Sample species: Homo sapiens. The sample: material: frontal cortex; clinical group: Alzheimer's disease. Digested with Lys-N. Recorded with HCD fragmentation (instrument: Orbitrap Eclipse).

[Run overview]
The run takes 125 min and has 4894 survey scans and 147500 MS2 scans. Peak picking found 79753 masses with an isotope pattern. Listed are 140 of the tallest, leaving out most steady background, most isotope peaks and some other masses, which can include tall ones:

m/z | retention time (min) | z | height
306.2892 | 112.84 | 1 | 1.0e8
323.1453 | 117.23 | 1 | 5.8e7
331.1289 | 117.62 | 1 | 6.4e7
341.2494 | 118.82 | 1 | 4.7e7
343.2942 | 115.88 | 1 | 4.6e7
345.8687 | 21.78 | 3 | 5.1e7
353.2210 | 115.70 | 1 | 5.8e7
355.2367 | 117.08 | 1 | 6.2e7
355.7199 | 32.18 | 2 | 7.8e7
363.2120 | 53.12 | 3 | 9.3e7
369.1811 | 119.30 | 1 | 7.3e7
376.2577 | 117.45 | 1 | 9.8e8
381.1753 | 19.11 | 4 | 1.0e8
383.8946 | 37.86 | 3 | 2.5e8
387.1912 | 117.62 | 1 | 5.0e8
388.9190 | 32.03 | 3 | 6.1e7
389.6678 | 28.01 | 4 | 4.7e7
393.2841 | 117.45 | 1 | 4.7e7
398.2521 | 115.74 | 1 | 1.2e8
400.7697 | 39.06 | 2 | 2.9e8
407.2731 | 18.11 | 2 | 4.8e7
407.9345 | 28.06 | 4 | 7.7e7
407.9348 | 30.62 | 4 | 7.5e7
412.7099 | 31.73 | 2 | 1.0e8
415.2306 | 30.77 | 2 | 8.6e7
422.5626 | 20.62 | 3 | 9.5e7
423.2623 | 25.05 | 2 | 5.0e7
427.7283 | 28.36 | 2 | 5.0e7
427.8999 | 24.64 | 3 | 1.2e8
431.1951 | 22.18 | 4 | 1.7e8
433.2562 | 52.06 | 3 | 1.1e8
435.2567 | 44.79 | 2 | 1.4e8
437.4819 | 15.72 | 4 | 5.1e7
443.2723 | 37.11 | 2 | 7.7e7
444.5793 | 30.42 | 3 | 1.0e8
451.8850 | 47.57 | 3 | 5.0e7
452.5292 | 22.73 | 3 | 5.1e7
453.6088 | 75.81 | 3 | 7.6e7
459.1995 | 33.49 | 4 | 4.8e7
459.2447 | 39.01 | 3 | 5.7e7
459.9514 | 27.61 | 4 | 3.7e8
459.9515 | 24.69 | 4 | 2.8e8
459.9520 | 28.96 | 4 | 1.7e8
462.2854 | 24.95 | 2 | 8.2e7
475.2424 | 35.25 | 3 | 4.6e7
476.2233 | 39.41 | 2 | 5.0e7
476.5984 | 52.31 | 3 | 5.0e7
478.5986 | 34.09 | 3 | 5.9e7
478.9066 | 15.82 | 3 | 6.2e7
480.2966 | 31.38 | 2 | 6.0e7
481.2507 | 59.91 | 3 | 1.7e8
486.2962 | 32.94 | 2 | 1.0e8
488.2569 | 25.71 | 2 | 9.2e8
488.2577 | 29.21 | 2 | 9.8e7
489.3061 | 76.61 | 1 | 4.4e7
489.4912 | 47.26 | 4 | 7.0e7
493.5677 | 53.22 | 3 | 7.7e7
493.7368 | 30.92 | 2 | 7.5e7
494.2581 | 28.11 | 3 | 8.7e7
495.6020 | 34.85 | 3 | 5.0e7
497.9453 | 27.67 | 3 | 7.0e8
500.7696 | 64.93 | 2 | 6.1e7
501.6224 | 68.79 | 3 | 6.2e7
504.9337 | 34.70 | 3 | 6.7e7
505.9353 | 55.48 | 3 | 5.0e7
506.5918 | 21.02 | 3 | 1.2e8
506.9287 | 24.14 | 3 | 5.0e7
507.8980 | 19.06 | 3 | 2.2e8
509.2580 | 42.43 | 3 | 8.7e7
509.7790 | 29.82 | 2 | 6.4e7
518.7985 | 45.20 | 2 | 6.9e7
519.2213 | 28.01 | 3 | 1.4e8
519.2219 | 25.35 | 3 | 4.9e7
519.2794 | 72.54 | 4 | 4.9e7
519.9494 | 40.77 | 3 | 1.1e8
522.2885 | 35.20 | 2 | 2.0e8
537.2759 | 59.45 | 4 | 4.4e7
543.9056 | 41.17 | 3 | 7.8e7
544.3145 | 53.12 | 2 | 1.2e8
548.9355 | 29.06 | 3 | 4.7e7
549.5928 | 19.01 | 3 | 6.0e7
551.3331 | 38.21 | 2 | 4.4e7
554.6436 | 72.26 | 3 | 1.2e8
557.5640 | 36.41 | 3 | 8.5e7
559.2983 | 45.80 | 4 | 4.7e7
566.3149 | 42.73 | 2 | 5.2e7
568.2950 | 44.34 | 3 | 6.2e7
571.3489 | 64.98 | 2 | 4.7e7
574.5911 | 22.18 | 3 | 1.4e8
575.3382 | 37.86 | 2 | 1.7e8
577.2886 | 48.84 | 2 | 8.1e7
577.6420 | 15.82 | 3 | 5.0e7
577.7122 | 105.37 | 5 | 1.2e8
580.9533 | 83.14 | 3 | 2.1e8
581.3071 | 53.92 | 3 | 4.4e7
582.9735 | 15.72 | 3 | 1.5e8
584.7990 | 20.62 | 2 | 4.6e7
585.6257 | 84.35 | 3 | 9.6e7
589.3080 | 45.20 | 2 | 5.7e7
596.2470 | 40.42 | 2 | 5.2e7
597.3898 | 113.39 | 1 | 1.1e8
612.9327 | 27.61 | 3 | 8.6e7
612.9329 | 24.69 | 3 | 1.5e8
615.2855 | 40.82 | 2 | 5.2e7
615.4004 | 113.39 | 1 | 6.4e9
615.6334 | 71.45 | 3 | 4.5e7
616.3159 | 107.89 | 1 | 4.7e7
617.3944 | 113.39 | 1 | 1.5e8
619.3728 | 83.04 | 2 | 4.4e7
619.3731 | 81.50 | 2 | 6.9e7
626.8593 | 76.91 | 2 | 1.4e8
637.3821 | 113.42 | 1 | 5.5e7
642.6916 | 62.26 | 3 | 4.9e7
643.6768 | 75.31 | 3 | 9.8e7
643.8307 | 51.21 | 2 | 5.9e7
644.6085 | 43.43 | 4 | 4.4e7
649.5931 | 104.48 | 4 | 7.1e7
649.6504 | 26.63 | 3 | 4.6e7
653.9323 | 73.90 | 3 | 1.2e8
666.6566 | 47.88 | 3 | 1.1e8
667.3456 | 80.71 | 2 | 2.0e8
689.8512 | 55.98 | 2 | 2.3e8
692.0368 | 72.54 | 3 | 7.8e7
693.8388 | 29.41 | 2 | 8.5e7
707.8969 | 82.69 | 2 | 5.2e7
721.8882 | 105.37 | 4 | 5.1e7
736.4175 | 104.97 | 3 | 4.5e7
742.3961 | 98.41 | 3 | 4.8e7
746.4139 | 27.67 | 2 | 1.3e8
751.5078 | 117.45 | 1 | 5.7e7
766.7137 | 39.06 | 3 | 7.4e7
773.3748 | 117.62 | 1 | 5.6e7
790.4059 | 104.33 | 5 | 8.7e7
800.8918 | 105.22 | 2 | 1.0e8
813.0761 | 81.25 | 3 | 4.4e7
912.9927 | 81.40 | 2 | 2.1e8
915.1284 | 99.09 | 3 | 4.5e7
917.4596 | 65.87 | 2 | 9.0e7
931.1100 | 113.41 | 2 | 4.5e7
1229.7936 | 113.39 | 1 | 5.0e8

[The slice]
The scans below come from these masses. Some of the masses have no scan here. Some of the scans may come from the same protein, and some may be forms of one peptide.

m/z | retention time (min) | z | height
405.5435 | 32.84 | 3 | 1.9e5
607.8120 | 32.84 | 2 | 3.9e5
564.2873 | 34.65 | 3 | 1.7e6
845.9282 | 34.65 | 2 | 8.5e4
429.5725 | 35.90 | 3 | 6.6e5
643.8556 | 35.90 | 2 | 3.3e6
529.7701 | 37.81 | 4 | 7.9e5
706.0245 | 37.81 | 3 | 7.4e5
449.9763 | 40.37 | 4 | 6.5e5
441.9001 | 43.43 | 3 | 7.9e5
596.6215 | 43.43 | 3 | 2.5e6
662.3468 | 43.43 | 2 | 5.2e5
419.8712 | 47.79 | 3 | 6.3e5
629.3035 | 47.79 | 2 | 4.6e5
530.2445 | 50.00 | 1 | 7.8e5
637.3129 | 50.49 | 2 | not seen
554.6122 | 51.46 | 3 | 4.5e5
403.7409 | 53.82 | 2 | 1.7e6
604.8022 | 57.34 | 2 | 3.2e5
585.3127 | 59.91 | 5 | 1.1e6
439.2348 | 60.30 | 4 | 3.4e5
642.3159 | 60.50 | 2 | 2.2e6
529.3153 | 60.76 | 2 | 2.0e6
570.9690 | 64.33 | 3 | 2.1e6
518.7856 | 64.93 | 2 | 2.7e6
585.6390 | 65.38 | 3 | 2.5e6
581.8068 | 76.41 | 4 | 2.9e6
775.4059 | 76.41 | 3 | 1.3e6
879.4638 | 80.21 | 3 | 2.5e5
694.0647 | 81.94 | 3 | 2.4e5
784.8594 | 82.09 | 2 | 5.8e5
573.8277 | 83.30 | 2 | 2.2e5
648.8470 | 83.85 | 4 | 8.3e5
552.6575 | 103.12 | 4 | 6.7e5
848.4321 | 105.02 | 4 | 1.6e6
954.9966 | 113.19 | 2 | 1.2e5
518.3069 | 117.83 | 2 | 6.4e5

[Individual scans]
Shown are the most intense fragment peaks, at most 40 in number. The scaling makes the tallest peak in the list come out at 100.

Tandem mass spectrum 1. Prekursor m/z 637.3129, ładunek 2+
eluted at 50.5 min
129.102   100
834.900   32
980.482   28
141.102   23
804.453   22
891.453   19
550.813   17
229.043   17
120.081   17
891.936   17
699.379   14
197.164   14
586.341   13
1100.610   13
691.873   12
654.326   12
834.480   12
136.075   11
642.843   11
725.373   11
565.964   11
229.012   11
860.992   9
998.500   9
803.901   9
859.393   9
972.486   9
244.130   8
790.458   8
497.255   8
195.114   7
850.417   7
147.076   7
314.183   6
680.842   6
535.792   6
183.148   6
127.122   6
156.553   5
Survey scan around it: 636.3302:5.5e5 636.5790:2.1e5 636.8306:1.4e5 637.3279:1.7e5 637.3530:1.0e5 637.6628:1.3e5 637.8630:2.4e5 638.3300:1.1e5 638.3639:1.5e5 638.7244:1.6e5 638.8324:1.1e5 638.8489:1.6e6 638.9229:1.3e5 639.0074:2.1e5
Assigned peaks: -
Rank 1: unidentified

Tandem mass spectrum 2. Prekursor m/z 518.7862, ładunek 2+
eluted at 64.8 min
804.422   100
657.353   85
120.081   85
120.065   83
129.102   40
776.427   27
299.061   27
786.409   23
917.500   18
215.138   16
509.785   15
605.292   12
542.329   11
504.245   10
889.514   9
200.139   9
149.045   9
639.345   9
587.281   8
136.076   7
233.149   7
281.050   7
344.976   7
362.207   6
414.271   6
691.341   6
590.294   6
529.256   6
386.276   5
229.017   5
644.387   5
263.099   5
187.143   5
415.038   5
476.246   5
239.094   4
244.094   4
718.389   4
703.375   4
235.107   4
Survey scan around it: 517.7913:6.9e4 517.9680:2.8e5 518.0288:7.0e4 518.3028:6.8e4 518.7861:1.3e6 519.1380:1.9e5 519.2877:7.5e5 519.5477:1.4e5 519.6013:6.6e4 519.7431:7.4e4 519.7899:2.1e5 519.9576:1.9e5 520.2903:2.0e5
Assigned peaks:
- 120.065: y1 +T
- 233.149: y2 +L
- 200.139: b2 +KA
- 414.271: b4 +TI
- 542.329: b6 +GA
- 657.353: b7 +D
- 804.422: b8 +F
- 917.500: b9 +L
- 215.138: y2-H2O
- 362.207: y3-H2O
- 605.292: y6-H2O
- 639.345: b7-H2O
- 786.409: b8-H2O
- 386.276: a4
- 776.427: a8
- 889.514: a9
- 509.785: parent-H2O^2+
- 235.107: internal-DF-CO
- 244.094: internal-GAD
- 263.099: internal-DF
- 120.081: immonium F
Rank 1: KATIGADFLT [very strong, 99%]

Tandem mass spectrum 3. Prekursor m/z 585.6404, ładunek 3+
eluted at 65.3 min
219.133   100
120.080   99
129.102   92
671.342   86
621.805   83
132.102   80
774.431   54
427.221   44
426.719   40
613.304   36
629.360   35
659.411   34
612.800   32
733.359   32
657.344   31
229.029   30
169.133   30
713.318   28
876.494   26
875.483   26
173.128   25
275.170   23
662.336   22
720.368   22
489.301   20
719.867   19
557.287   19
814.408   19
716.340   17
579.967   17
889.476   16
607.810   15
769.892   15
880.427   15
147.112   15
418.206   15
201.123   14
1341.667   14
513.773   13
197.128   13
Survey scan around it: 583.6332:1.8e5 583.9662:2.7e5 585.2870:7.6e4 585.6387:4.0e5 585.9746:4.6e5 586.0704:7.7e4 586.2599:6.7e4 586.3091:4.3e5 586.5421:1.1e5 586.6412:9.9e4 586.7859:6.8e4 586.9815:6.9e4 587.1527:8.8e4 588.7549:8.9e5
Assigned peaks:
- 147.112: y1 +K
- 275.170: y3 +GA
- 489.301: y5 +TL
- 659.411: y7 +GL
- 774.431: y8 +N(deam)
- 875.483: y9 +T
- 733.359: b6
- 880.427: b7 +F
- 129.102: y1-H2O
- 201.123: y2-NH3
- 716.340: b6-NH3
- 579.967: parent-NH3^3+
- 120.080: immonium F
- 876.494: y9 13C
Rank 1: KDREGFFTN(deam)GLTLGAK [strong, 90%]

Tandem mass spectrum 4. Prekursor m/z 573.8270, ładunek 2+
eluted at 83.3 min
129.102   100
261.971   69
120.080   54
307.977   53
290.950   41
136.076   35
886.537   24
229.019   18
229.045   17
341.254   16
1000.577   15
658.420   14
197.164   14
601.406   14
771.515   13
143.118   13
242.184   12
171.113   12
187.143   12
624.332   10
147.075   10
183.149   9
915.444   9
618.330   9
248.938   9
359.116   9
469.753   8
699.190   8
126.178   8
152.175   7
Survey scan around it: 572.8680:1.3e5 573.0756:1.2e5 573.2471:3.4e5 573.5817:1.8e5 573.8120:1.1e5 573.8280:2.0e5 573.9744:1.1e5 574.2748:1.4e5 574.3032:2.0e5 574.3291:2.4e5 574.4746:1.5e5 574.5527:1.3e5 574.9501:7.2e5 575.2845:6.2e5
Assigned peaks:
- 147.075: y2 +AG
- 242.184: b2 +KL
- 341.254: b3 +V
- 601.406: b5 +FL
- 658.420: b6 +G
- 771.515: b7 +L
- 886.537: b8 +D
- 1000.577: b9 +N
- 359.116: y4-NH3
- 120.080: immonium F
Rank 1: KLVFLGLDNAG [very strong, 99%]

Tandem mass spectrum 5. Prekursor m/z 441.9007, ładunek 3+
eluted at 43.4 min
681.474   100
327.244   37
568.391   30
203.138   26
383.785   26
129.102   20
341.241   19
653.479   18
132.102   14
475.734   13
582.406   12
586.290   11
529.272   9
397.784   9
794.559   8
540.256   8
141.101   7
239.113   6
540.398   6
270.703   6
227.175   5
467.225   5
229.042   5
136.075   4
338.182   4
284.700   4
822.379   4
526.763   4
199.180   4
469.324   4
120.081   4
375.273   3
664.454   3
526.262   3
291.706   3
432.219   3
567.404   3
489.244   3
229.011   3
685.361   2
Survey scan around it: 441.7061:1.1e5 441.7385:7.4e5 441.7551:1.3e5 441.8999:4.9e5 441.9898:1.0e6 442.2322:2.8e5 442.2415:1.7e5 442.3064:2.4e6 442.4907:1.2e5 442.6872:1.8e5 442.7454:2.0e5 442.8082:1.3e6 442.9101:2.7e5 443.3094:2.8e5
Assigned peaks:
- 132.102: y1 +L
- 475.734: b9^2+
- 540.256: b10^2+ +E
- 227.175: y2-H2O
- 467.225: b9-NH3^2+
Rank 1: KELQAHGADELL [strong, 90%]
Likely interfering peptide: KRALVILA (2+), giving y2 203.138, b4 469.324, b5 568.391, b6 681.474, b7 794.559

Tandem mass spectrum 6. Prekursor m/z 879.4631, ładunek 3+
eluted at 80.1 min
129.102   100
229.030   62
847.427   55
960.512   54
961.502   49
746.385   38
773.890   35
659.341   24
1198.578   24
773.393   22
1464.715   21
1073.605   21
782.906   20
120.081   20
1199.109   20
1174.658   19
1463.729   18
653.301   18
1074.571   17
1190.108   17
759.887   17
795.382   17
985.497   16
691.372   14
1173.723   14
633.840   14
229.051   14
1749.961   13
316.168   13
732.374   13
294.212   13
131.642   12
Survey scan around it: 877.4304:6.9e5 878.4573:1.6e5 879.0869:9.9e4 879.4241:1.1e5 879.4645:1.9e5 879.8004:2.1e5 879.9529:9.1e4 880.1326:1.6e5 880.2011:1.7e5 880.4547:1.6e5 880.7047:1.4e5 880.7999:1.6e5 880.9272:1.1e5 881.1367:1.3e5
Assigned peaks:
- 659.341: y6
- 746.385: y7 +S
- 847.427: y8 +T
- 960.512: y9 +L
- 1073.605: y10 +I
- 1174.658: y11 +T
- 1463.729: y13 +C(cam)E
- 732.374: y13^2+
- 773.393: b13-H2O^2+
- 773.890: b13-NH3^2+
Rank 1: KIPQSHIQQIC(cam)ETILTSGENLAR [strong, 90%]

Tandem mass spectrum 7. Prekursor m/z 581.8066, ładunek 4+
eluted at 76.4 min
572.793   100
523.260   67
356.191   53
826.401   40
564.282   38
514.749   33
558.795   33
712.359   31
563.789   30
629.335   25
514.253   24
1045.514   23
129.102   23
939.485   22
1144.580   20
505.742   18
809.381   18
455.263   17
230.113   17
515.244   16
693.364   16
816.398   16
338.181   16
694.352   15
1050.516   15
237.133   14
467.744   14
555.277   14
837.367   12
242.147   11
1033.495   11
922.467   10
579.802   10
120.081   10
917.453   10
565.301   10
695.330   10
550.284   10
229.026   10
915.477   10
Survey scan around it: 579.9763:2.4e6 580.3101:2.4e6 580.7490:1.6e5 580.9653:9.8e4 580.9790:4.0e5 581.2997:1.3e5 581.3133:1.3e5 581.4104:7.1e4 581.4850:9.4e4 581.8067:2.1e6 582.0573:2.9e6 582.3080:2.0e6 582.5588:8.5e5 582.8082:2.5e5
Assigned peaks:
- 356.191: y3 +HSL
- 455.263: y4 +V
- 712.359: y6 +EQ
- 826.401: y7 +N
- 939.485: y8 +L
- 816.398: b7
- 917.453: b8 +T
- 1045.514: b9 +Q
- 523.260: b9^2+
- 1144.580: b10 +V
- 572.793: b10^2+
- 629.335: b11^2+ +I
- 693.364: b12^2+ +Q
- 338.181: y3-H2O
- 565.301: y5-H2O
- 694.352: y6-H2O
- 695.330: y6-NH3
- 809.381: y7-NH3
- 922.467: y8-NH3
- 1050.516: y9-NH3
- 514.253: b9-H2O^2+
- 514.749: b9-NH3^2+
- 563.789: b10-H2O^2+
- 564.282: b10-NH3^2+
- 230.113: internal-TQ
- 237.133: internal-VH
- 242.147: internal-IQ
Rank 1: KSDKDLETQVIQLNEQVHSL [very strong, 99%]

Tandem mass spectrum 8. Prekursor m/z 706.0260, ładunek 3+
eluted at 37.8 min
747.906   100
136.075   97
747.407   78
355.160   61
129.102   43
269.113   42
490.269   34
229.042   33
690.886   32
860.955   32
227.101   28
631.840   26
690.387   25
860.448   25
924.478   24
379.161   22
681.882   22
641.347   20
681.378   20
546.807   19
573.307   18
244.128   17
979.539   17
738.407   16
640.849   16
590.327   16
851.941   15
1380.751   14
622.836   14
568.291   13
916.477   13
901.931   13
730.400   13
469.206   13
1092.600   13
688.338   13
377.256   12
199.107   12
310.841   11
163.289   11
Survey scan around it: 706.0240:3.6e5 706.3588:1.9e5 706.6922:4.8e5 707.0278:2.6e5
Assigned peaks:
- 269.113: y2 +YS
- 979.539: b10
- 490.269: b10^2+
- 1092.600: b11 +I
- 546.807: b11^2+
- 590.327: b12^2+ +S
- 640.849: b13^2+ +T
- 690.387: b14^2+ +V
- 747.407: b15^2+ +N
- 860.448: b17^2+ +PE
- 924.478: b18^2+ +Q
- 379.161: y3-H2O
- 631.840: b13-H2O^2+
- 681.378: b14-H2O^2+
- 681.882: b14-NH3^2+
- 738.407: b15-H2O^2+
- 851.941: b17-NH3^2+
- 199.107: internal-PE-CO
- 227.101: internal-PE
- 355.160: internal-PEQ
- 469.206: internal-NPEQ
- 136.075: immonium Y
- 641.347: b13^2+ 13C
- 690.886: b14^2+ 13C
- 747.906: b15^2+ 13C
- 860.955: b17^2+ 13C
Rank 1: KTVKHGAGAEISTVNPEQYS [strong, 90%]

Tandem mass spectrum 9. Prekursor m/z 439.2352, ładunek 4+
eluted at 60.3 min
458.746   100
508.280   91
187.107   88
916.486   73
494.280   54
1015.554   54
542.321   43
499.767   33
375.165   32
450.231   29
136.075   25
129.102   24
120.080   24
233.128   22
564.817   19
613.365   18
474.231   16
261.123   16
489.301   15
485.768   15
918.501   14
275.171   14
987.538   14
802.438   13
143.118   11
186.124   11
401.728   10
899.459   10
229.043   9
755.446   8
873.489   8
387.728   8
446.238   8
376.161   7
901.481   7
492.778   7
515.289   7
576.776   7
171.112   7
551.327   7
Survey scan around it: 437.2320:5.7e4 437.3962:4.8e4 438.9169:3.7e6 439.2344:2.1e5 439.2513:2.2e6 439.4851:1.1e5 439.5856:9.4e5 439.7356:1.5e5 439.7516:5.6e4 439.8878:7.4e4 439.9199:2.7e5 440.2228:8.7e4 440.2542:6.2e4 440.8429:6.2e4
Assigned peaks:
- 275.171: y3 +GAK
- 489.301: y5 +TL
- 576.776: b10^2+
- 129.102: y1-H2O
- 755.446: y8-H2O
- 120.080: immonium F
Rank 1: KDREGFFTNGLTLGAK [weak, 60%]

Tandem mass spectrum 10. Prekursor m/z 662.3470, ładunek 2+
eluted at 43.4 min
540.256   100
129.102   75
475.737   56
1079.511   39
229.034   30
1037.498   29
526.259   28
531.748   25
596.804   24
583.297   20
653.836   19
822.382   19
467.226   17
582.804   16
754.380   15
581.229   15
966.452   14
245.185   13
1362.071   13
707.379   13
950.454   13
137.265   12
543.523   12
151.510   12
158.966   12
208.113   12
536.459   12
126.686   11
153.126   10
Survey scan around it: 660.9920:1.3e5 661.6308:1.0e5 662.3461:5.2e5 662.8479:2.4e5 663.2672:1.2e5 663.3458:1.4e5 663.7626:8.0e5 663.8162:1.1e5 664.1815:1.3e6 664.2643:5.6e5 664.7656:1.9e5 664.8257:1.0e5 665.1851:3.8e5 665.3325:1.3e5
Assigned peaks:
- 245.185: y2 +LL
- 754.380: y7
- 707.379: b6
- 950.454: b9 +GAD
- 475.737: b9^2+
- 1079.511: b10 +E
- 540.256: b10^2+
- 596.804: b11^2+ +L
- 467.226: b9-NH3^2+
- 531.748: b10-NH3^2+
- 653.836: parent-NH3^2+
Rank 1: KELQAHGADELL [strong, 90%]

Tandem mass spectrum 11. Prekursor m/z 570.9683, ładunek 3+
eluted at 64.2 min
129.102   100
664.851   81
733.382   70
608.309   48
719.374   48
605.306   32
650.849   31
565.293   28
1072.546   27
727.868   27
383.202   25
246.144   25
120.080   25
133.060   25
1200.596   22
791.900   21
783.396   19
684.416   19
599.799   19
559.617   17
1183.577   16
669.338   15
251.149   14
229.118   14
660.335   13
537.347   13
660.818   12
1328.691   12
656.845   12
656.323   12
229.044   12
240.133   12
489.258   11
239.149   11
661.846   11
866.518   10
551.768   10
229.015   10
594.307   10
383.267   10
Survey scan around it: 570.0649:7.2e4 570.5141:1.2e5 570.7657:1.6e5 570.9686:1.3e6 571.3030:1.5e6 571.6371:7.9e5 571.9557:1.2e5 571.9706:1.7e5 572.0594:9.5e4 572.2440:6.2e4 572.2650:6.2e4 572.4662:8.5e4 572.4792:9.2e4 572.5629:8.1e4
Assigned peaks:
- 133.060: y1 +N
- 246.144: y2 +L
- 383.202: y3 +H
- 866.518: y7
- 727.868: y12^2+
- 791.900: y13^2+ +Q
- 551.768: b9^2+
- 608.309: b10^2+ +L
- 1328.691: b11 +I
- 664.851: b11^2+
- 733.382: b12^2+ +H
- 229.118: y2-NH3
- 239.149: b2-H2O
- 240.133: b2-NH3
- 120.080: b2-H2O^2+
- 599.799: b10-NH3^2+
- 565.293: parent-NH3^3+
- 251.149: internal-IH
Rank 1: KQAEDC(cam)ITRLIHLN [very strong, 99%]

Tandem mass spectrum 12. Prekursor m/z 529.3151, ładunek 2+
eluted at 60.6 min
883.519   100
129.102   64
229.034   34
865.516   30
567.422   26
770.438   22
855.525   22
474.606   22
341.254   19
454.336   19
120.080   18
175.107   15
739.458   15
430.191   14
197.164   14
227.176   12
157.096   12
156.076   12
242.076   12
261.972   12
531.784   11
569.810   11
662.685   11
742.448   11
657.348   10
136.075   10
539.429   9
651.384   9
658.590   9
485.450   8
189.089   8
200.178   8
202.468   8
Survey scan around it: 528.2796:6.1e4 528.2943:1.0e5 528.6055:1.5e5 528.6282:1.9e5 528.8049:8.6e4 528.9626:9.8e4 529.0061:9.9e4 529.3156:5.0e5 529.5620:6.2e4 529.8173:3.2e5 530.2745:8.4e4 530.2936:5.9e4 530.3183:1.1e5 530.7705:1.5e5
Assigned peaks:
- 175.107: y2 +VG
- 341.254: b3 +KVI
- 454.336: b4 +I
- 567.422: b5 +L
- 739.458: b7 +GD
- 883.519: b9 +SG
- 157.096: y2-H2O
- 865.516: b9-H2O
- 200.178: a2
- 855.525: a9
Rank 1: KVIILGDSGVG [very strong, 99%]

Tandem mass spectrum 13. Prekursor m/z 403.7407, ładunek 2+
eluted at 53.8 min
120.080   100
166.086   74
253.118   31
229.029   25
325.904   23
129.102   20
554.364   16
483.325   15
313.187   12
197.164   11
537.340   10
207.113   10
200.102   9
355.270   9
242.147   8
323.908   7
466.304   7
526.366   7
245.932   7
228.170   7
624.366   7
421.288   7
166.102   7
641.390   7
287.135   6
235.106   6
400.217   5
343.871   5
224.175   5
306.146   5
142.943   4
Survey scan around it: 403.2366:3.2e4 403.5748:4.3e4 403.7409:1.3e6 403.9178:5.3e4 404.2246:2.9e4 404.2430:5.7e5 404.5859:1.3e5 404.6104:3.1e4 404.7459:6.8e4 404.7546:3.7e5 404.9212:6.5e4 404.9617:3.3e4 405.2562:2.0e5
Assigned peaks:
- 166.086: y1 +F
- 253.118: y2 +S
- 355.270: b3 +KLL
- 483.325: b4 +Q
- 554.364: b5 +A
- 641.390: b6 +S
- 235.106: y2-H2O
- 306.146: y3-H2O
- 224.175: b2-H2O
- 466.304: b4-NH3
- 537.340: b5-NH3
- 624.366: b6-NH3
- 526.366: a5
- 200.102: internal-QA
- 242.147: internal-LQ
- 287.135: internal-QAS
- 313.187: internal-LQA
- 400.217: internal-LQAS
- 120.080: immonium F
Rank 1: KLLQASF [moderate, 80%]

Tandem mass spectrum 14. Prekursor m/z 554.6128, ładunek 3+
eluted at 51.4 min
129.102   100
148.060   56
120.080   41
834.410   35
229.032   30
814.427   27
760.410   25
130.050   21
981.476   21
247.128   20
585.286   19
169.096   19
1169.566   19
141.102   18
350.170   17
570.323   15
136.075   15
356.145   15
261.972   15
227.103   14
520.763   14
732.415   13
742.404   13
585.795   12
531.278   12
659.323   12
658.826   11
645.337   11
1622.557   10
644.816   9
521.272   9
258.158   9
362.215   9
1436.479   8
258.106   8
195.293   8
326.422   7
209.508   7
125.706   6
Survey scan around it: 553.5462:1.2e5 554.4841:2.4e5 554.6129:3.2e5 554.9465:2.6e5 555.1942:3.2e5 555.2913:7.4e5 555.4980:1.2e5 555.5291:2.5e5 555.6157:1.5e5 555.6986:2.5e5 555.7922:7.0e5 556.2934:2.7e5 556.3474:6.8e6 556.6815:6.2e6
Assigned peaks:
- 148.060: y1 +E
- 247.128: y2 +V
- 129.102: b2^2+ +KK
- 814.427: b7
- 520.763: b9^2+ +PE
- 1169.566: b10 +E
- 585.286: b10^2+
- 658.826: b11^2+ +F
- 130.050: y1-H2O
- 227.103: internal-EP
- 356.145: internal-EPE
- 120.080: immonium F
- 659.323: b11^2+ 13C
Rank 1: KKVEEAEPEEFVVE [very strong, 99%]

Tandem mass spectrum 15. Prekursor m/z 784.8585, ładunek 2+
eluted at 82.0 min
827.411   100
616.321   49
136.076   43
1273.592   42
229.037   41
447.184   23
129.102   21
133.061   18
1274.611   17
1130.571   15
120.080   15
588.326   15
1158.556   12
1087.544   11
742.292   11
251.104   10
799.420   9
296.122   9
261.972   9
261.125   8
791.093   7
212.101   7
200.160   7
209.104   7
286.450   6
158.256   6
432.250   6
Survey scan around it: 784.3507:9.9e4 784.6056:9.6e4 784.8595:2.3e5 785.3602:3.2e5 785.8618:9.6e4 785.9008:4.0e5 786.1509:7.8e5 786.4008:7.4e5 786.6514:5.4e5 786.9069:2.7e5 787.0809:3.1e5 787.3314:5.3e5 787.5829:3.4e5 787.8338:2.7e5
Assigned peaks:
- 133.061: y1 +N
- 296.122: y2 +Y
- 742.292: y6
- 616.321: b5
- 827.411: b7 +PN
- 1087.544: b9 +PY
- 1158.556: b10 +A
- 1273.592: b11 +D
- 588.326: a5
- 799.420: a7
- 1130.571: a10
- 212.101: internal-PN
- 261.125: internal-PY
- 447.184: internal-PYAD
- 120.080: immonium F
- 136.076: immonium Y
Rank 1: (ac)-AQRAFPNPYADYN [very strong, 99%]

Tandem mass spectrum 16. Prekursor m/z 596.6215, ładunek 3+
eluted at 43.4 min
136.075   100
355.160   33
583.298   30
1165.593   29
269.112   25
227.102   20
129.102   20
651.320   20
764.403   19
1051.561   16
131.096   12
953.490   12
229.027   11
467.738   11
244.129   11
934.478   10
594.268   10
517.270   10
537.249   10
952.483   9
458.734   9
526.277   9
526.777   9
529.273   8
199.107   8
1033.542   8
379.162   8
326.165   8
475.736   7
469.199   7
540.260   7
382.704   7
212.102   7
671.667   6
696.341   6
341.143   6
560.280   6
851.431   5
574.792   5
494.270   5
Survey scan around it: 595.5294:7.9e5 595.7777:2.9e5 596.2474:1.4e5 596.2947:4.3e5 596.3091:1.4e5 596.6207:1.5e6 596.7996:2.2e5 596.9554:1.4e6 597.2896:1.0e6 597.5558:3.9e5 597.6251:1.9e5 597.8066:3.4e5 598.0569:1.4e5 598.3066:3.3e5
Compared with scan 8, the neutral mass is about 328.21 Da lighter. The peaks in common include that scan's y2. Shifted by that mass, divided by the ion's charge: scan 8's b10 to 651.320 (b7 here), b10^2+ to 326.165 (b7^2+ here), b11 to 764.403 (b8 here), b11^2+ to 382.704 (b8^2+ here), b14^2+ to 526.277 (b11^2+ here).
Assigned peaks:
- 269.112: y2 +YS
- 651.320: b7
- 326.165: b7^2+
- 764.403: b8 +I
- 382.704: b8^2+
- 851.431: b9 +S
- 952.483: b10 +T
- 1051.561: b11 +V
- 526.277: b11^2+
- 1165.593: b12 +N
- 583.298: b12^2+
- 696.341: b14^2+ +PE
- 379.162: y3-H2O
- 934.478: b10-H2O
- 467.738: b10-H2O^2+
- 1033.542: b11-H2O
- 517.270: b11-H2O^2+
- 574.792: b12-NH3^2+
- 199.107: internal-PE-CO
- 212.102: internal-NP
- 227.102: internal-PE
- 341.143: internal-NPE
- 355.160: internal-PEQ
- 136.075: immonium Y
- 526.777: b11^2+ 13C
Rank 1: KHGAGAEISTVNPEQYS [very strong, 99%]

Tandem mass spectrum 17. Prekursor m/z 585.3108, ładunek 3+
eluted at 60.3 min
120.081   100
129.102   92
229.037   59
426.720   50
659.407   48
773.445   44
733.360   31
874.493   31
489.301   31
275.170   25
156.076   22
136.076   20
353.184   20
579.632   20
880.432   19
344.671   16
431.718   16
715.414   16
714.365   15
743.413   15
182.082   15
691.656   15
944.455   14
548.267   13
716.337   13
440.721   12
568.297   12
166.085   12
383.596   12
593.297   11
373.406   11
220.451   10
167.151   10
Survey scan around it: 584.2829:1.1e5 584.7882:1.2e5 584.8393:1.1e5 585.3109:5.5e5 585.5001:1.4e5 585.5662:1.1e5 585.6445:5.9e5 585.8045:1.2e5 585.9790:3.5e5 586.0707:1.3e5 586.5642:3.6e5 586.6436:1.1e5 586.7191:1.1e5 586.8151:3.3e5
Against scan 3, the neutral mass is about 0.99 Da lighter. Recurring here: that scan's b6, b7, y3, y5 and y7. Moved by the same mass: scan 3's y8 to 773.445, y9 to 874.493.
Assigned peaks:
- 275.170: y3 +GAK
- 489.301: y5 +TL
- 659.407: y7 +GL
- 773.445: y8 +N
- 874.493: y9 +T
- 733.360: b6
- 880.432: b7 +F
- 440.721: b7^2+
- 548.267: b9^2+ +TN
- 129.102: y1-H2O
- 716.337: b6-NH3
- 431.718: b7-H2O^2+
- 579.632: parent-NH3^3+
- 120.081: immonium F
Rank 1: KDREGFFTNGLTLGAK [strong, 90%]

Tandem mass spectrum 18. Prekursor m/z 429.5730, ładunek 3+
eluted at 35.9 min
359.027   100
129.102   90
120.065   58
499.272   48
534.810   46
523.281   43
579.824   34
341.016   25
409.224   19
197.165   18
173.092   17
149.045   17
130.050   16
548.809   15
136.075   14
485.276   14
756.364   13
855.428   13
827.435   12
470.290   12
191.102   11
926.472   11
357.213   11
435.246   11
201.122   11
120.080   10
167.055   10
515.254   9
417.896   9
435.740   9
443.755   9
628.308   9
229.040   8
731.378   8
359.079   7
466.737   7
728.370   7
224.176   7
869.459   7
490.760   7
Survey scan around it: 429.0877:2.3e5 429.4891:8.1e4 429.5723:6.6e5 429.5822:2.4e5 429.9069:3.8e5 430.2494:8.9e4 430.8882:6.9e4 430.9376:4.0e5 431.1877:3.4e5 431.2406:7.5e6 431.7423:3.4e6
Assigned peaks:
- 120.065: y1 +T
- 191.102: y2 +A
- 357.213: b3 +KID
- 470.290: b4 +L
- 435.246: b7^2+ +ENR
- 499.272: b8^2+ +Q
- 548.809: b9^2+ +V
- 173.092: y2-H2O
- 224.176: b2-H2O
- 490.760: b8-NH3^2+
Rank 1: KIDLENRQVAT [very strong, 99%]

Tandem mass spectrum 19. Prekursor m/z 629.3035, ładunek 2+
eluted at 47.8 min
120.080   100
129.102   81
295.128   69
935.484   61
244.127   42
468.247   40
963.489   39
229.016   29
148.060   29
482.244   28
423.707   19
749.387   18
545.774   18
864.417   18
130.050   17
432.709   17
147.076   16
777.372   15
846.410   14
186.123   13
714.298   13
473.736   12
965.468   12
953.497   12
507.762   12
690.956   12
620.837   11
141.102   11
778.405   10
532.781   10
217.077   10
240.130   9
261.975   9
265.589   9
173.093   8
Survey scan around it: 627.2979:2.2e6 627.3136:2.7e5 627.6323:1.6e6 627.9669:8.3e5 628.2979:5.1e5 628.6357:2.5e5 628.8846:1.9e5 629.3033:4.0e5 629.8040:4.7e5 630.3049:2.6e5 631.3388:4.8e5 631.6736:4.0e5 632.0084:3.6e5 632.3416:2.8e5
Assigned peaks:
- 148.060: y1 +E
- 295.128: y2 +F
- 777.372: b6
- 864.417: b7 +S
- 432.709: b7^2+
- 963.489: b8 +V
- 482.244: b8^2+
- 130.050: y1-H2O
- 846.410: b7-H2O
- 423.707: b7-H2O^2+
- 473.736: b8-NH3^2+
- 749.387: a6
- 935.484: a8
- 120.080: immonium F
Rank 1: KRNC(cam)FASVFE [strong, 85%]

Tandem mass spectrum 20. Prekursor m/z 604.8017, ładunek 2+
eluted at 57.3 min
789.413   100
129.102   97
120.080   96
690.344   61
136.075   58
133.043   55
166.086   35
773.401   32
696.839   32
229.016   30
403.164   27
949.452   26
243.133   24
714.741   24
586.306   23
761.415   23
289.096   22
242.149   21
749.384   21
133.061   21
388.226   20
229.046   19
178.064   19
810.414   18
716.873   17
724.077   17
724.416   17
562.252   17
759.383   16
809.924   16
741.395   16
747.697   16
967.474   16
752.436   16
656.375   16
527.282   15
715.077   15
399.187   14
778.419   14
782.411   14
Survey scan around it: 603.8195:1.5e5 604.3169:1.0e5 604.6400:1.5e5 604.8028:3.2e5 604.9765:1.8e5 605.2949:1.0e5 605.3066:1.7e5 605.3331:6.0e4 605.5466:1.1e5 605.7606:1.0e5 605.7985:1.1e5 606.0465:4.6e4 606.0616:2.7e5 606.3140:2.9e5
Assigned peaks:
- 527.282: b5
- 690.344: b6 +Y
- 789.413: b7 +V
- 949.452: b8 +C(cam)
- 242.149: y2-H2O
- 243.133: y2-NH3
- 403.164: y3-NH3
- 761.415: a7
- 399.187: internal-PSVD
- 562.252: internal-PSVDY
- 133.043: immonium C(cam)
- 136.075: immonium Y
Rank 1: KPSVDYVC(cam)QL [strong, 90%]

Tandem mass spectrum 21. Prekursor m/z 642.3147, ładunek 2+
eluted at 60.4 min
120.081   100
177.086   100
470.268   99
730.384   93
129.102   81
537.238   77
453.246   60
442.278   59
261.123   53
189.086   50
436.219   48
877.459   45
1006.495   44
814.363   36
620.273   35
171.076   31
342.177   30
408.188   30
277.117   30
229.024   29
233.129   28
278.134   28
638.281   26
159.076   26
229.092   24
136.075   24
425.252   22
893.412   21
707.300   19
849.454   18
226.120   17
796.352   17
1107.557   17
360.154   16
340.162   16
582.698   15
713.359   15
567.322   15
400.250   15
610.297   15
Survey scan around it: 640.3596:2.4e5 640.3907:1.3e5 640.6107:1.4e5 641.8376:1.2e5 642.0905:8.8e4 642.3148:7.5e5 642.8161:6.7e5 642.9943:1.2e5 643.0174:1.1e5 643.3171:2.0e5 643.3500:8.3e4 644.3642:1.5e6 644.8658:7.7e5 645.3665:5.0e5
Assigned peaks:
- 177.086: y2 +SA
- 278.134: y3 +T
- 814.363: y7
- 470.268: b4
- 567.322: b5 +P
- 730.384: b6 +Y
- 877.459: b7 +F
- 1006.495: b8 +E
- 159.076: y2-H2O
- 796.352: y7-H2O
- 226.120: b2-NH3
- 340.162: b3-NH3
- 453.246: b4-NH3
- 713.359: b6-NH3
- 442.278: a4
- 849.454: a7
- 171.076: internal-TS-H2O
- 189.086: internal-TS
- 229.092: internal-NN
- 233.129: internal-PY-CO
- 261.123: internal-PY
- 277.117: internal-FE
- 342.177: internal-NNI
- 408.188: internal-PYF
- 638.281: internal-PYFET
- 120.081: immonium F
- 136.075: immonium Y
Rank 1: KNNIPYFETSA [very strong, 99%]

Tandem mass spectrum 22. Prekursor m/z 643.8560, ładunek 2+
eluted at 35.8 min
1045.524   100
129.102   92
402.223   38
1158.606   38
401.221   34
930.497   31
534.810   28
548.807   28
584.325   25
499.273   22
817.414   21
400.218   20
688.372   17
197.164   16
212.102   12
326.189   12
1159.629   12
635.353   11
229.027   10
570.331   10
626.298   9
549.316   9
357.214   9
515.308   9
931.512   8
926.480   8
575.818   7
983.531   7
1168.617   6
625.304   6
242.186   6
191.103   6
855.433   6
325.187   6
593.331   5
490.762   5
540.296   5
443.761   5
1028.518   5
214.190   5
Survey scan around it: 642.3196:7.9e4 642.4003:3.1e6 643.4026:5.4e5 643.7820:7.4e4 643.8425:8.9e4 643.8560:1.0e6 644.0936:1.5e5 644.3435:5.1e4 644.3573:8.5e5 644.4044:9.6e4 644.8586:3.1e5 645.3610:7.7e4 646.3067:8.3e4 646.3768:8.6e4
Same neutral mass as scan 18, in a different charge state and at about the same time. Recurring here: that scan's b3, b8^2+, b9^2+ and y2.
Assigned peaks:
- 191.103: y2 +AT
- 688.372: y6
- 817.414: y7 +E
- 930.497: y8 +L
- 1045.524: y9 +D
- 1158.606: y10 +I
- 242.186: b2 +KI
- 357.214: b3 +D
- 499.273: b8^2+
- 548.807: b9^2+ +V
- 584.325: b10^2+ +A
- 400.218: y4-H2O
- 490.762: b8-NH3^2+
- 540.296: b9-NH3^2+
- 575.818: b10-NH3^2+
- 214.190: a2
Rank 1: KIDLENRQVAT [very strong, 99%]

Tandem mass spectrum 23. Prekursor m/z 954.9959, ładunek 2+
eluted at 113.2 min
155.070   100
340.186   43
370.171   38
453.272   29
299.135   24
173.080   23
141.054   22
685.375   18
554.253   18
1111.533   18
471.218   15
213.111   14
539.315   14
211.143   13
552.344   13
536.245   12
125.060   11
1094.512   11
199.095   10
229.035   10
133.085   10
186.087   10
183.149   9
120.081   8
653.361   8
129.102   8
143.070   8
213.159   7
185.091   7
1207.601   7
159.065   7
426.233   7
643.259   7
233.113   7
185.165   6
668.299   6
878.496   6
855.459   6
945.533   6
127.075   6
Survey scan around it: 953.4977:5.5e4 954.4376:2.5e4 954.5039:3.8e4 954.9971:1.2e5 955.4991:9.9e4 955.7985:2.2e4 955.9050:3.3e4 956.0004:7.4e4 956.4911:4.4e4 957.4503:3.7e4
Assigned peaks:
- 233.113: y2 +VD
- 685.375: y6
- 185.091: b2 +(ac)-AA
- 299.135: b3 +N
- 370.171: b4 +A
- 471.218: b5 +T
- 1111.533: b11
- 554.253: b6-H2O
- 668.299: b7-H2O
- 1094.512: b11-NH3
- 1207.601: b12-NH3
- 340.186: internal-PLE
- 426.233: internal-PSQL
- 453.272: internal-LPLE
- 539.315: internal-PSQLL
Rank 1: (ac)-AANATTNPSQLLPLELVD [strong, 90%]

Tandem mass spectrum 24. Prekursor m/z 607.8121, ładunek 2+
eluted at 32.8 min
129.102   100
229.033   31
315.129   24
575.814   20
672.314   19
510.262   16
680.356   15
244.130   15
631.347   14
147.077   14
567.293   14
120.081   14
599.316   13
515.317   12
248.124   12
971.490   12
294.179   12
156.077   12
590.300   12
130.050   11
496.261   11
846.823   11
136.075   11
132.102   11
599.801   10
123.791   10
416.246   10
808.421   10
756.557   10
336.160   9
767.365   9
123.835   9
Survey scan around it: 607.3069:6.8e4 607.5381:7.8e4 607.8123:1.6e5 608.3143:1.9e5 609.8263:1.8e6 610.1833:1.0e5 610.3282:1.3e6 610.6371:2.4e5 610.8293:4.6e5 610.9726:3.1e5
Assigned peaks:
- 132.102: y1 +L
- 336.160: y3 +GM(ox)
- 672.314: y6 +HQA
- 971.490: y9 +SIV
- 244.130: b2 +KD
- 808.421: b7
- 575.814: parent-CH4SO^2+
Rank 1: KDSIVHQAGM(ox)L [strong, 90%]

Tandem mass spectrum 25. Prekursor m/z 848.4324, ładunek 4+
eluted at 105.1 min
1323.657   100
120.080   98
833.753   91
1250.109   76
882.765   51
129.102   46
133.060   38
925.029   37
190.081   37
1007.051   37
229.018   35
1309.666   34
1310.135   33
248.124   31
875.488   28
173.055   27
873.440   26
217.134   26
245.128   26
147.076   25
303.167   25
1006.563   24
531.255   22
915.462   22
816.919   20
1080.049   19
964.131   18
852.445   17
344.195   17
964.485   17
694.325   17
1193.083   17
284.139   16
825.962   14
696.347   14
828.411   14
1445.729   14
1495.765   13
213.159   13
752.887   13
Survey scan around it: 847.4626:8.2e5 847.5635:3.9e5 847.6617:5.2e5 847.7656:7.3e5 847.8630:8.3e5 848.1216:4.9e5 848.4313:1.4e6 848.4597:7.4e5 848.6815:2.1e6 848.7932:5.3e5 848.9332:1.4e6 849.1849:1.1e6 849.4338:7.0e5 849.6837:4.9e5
Assigned peaks:
- 133.060: y1 +N
- 190.081: y2 +G
- 303.167: y3 +L
- 696.347: b11^2+
- 752.887: b12^2+ +I
- 816.919: b13^2+ +Q
- 852.445: b14^2+ +A
- 1080.049: b18^2+
- 1193.083: b20^2+ +PE
- 1250.109: b21^2+ +N
- 833.753: b21^3+
- 1323.657: b22^2+ +F
- 882.765: b22^3+
- 1445.729: b24^2+ +PF
- 964.131: b24^3+
- 173.055: y2-NH3
- 213.159: internal-VL
- 217.134: internal-FP-CO
- 245.128: internal-FP
- 344.195: internal-PFV
- 120.080: immonium F
Rank 1: KTLDSWRDEFLIQASPRDPENFPFVVLGN [strong, 90%]

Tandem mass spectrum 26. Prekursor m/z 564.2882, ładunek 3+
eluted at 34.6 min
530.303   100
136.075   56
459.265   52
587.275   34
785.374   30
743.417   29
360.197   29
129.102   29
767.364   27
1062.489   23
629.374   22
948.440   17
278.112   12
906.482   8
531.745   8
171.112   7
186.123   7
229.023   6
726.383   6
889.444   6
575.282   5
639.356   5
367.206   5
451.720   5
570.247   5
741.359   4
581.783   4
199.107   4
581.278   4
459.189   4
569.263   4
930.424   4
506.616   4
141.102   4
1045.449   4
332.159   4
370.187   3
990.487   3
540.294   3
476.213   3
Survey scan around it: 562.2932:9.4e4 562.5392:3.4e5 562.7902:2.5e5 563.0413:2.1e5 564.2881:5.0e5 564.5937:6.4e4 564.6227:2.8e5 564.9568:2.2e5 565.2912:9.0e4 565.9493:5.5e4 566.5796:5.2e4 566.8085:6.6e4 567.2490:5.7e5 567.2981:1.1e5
Assigned peaks:
- 360.197: y4
- 459.265: y5 +V
- 530.303: y6 +A
- 629.374: y7 +V
- 743.417: y8 +N
- 906.482: y9 +Y
- 587.275: b6
- 785.374: b8 +PT
- 948.440: b9 +Y
- 1062.489: b10 +N
- 531.745: b10^2+
- 581.278: b11^2+ +V
- 726.383: y8-NH3
- 889.444: y9-NH3
- 990.487: y10-NH3
- 199.107: b2-NH3
- 569.263: b6-H2O
- 570.247: b6-NH3
- 767.364: b8-H2O
- 930.424: b9-H2O
- 1045.449: b10-NH3
- 171.112: internal-VA
- 278.112: internal-YN
- 476.213: internal-PTYN
- 575.282: internal-PTYNV
- 136.075: immonium Y
- 581.783: b11^2+ 13C
Rank 1: KSQGGEPTYNVAVGRAG [strong, 90%]

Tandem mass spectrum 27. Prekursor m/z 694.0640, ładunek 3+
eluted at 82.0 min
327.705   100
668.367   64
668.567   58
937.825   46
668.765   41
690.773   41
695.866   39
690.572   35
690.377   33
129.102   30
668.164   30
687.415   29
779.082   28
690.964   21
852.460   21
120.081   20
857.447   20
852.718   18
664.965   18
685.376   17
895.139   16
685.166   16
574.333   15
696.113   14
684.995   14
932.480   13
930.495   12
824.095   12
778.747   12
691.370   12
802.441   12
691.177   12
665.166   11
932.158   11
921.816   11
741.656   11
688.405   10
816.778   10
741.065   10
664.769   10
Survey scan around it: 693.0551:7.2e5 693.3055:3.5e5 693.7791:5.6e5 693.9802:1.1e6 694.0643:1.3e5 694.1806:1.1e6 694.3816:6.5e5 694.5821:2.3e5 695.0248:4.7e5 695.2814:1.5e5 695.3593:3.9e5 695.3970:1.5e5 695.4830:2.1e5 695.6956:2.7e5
Assigned peaks: -
Rank 1: none found

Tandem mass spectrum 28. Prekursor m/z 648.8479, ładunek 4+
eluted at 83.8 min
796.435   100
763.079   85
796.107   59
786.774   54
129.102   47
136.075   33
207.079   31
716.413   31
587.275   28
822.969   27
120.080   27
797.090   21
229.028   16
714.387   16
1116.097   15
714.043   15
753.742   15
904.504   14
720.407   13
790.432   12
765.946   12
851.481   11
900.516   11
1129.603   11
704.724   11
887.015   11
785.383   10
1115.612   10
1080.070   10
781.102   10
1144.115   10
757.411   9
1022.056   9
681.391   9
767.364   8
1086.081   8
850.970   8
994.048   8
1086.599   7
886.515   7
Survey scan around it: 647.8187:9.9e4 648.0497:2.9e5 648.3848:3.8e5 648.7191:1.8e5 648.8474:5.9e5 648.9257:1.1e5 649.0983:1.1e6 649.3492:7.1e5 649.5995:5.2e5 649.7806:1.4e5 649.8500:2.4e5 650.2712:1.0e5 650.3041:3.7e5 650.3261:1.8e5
Assigned peaks:
- 207.079: y2 +MG
- 716.413: y14^2+
- 765.946: y15^2+ +V
- 822.969: y16^2+ +N
- 904.504: y17^2+ +Y
- 587.275: b6
- 785.383: b8 +PT
- 1144.115: b22^2+
- 763.079: b22^3+
- 796.107: b23^3+ +V
- 1116.097: y22-H2O^2+
- 767.364: b8-H2O
- 120.080: immonium F
- 136.075: immonium Y
- 796.435: b23^3+ 13C
Rank 1: KSQGGEPTYNVAVGRAGRVLVFVMG [strong, 90%]

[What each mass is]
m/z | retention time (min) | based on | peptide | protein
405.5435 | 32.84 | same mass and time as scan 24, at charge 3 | KDSIVHQAGM(ox)L | ARPC2
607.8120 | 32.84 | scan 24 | KDSIVHQAGM(ox)L | ARPC2
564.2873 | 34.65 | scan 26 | KSQGGEPTYNVAVGRAG | PFN2
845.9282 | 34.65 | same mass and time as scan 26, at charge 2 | KSQGGEPTYNVAVGRAG | PFN2
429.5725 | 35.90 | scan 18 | KIDLENRQVAT | RAB7A
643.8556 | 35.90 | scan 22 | KIDLENRQVAT | RAB7A
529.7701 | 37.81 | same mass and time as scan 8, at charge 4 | KTVKHGAGAEISTVNPEQYS | PIP4K2A (or a close relative)
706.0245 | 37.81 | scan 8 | KTVKHGAGAEISTVNPEQYS | PIP4K2A (or a close relative)
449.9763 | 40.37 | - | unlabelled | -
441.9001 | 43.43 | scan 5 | KELQAHGADELL | ARPC2
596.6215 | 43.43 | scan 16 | KHGAGAEISTVNPEQYS | PIP4K2A (or a close relative)
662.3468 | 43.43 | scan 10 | KELQAHGADELL | ARPC2
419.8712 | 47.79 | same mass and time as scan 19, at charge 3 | KRNC(cam)FASVFE | ARPC2
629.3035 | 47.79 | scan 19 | KRNC(cam)FASVFE | ARPC2
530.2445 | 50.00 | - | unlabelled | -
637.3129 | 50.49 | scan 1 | unlabelled | -
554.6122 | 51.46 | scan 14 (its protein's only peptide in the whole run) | KKVEEAEPEEFVVE | CBX3 (rests on one peptide)
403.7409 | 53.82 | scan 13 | KLLQASF (uncertain) | MAPRE2, if the peptide is right
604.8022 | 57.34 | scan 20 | KPSVDYVC(cam)QL | LANCL1
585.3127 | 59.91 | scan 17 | KDREGFFTNGLTLGAK | PFN2
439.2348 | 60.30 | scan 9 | KDREGFFTNGLTLGAK (uncertain) | PFN2, if the peptide is right
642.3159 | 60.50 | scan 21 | KNNIPYFETSA | RAB7A
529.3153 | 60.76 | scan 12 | KVIILGDSGVG | RAB7A
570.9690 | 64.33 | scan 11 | KQAEDC(cam)ITRLIHLN | LANCL1
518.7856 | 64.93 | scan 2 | KATIGADFLT | RAB7A
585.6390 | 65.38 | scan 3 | KDREGFFTN(deam)GLTLGAK | PFN2
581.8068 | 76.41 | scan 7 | KSDKDLETQVIQLNEQVHSL | MAPRE2
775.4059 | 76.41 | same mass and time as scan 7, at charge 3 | KSDKDLETQVIQLNEQVHSL | MAPRE2
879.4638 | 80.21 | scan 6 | KIPQSHIQQIC(cam)ETILTSGENLAR | LANCL1
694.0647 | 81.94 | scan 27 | unlabelled | -
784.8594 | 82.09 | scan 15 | (ac)-AQRAFPNPYADYN | LANCL1
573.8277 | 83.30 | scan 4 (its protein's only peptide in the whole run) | KLVFLGLDNAG | SAR1A (or a close relative) (rests on one peptide)
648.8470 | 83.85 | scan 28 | KSQGGEPTYNVAVGRAGRVLVFVMG | PFN2
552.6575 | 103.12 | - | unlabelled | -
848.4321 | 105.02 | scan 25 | KTLDSWRDEFLIQASPRDPENFPFVVLGN | RAB7A
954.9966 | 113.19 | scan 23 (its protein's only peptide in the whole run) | (ac)-AANATTNPSQLLPLELVD | LSM5 (rests on one peptide)
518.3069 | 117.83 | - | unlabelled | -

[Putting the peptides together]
- Scans 2, 12, 18, 21, 22 and 25: 5 peptides of Ras-related protein Rab-7a (RAB7A, P51149). These scans cover residues 10-20, 38-47, 97-136 and 146-156 of its 207 residues.
- Scans 3, 17, 26 and 28: 3 peptides of Profilin-2 (PFN2, P35080). These scans cover residues 54-69 and 91-115 of its 140 residues. Scan 9 may belong here too.
- Scans 5, 10, 19 and 24: 3 peptides of Actin-related protein 2/3 complex subunit 2 (ARPC2, O15144). These scans cover residues 65-76 and 106-126 of its 300 residues.
- Scans 6, 11, 15 and 20: 4 peptides of Glutathione S-transferase LANCL1 (LANCL1, O43813). These scans cover residues 2-14, 128-141, 173-195 and 245-254 of its 399 residues.
- Scans 8 and 16: 2 peptides of Phosphatidylinositol 5-phosphate 4-kinase type-2 alpha (PIP4K2A, P48426). These scans cover residues 375-394 of its 406 residues. Each could also come from a close relative.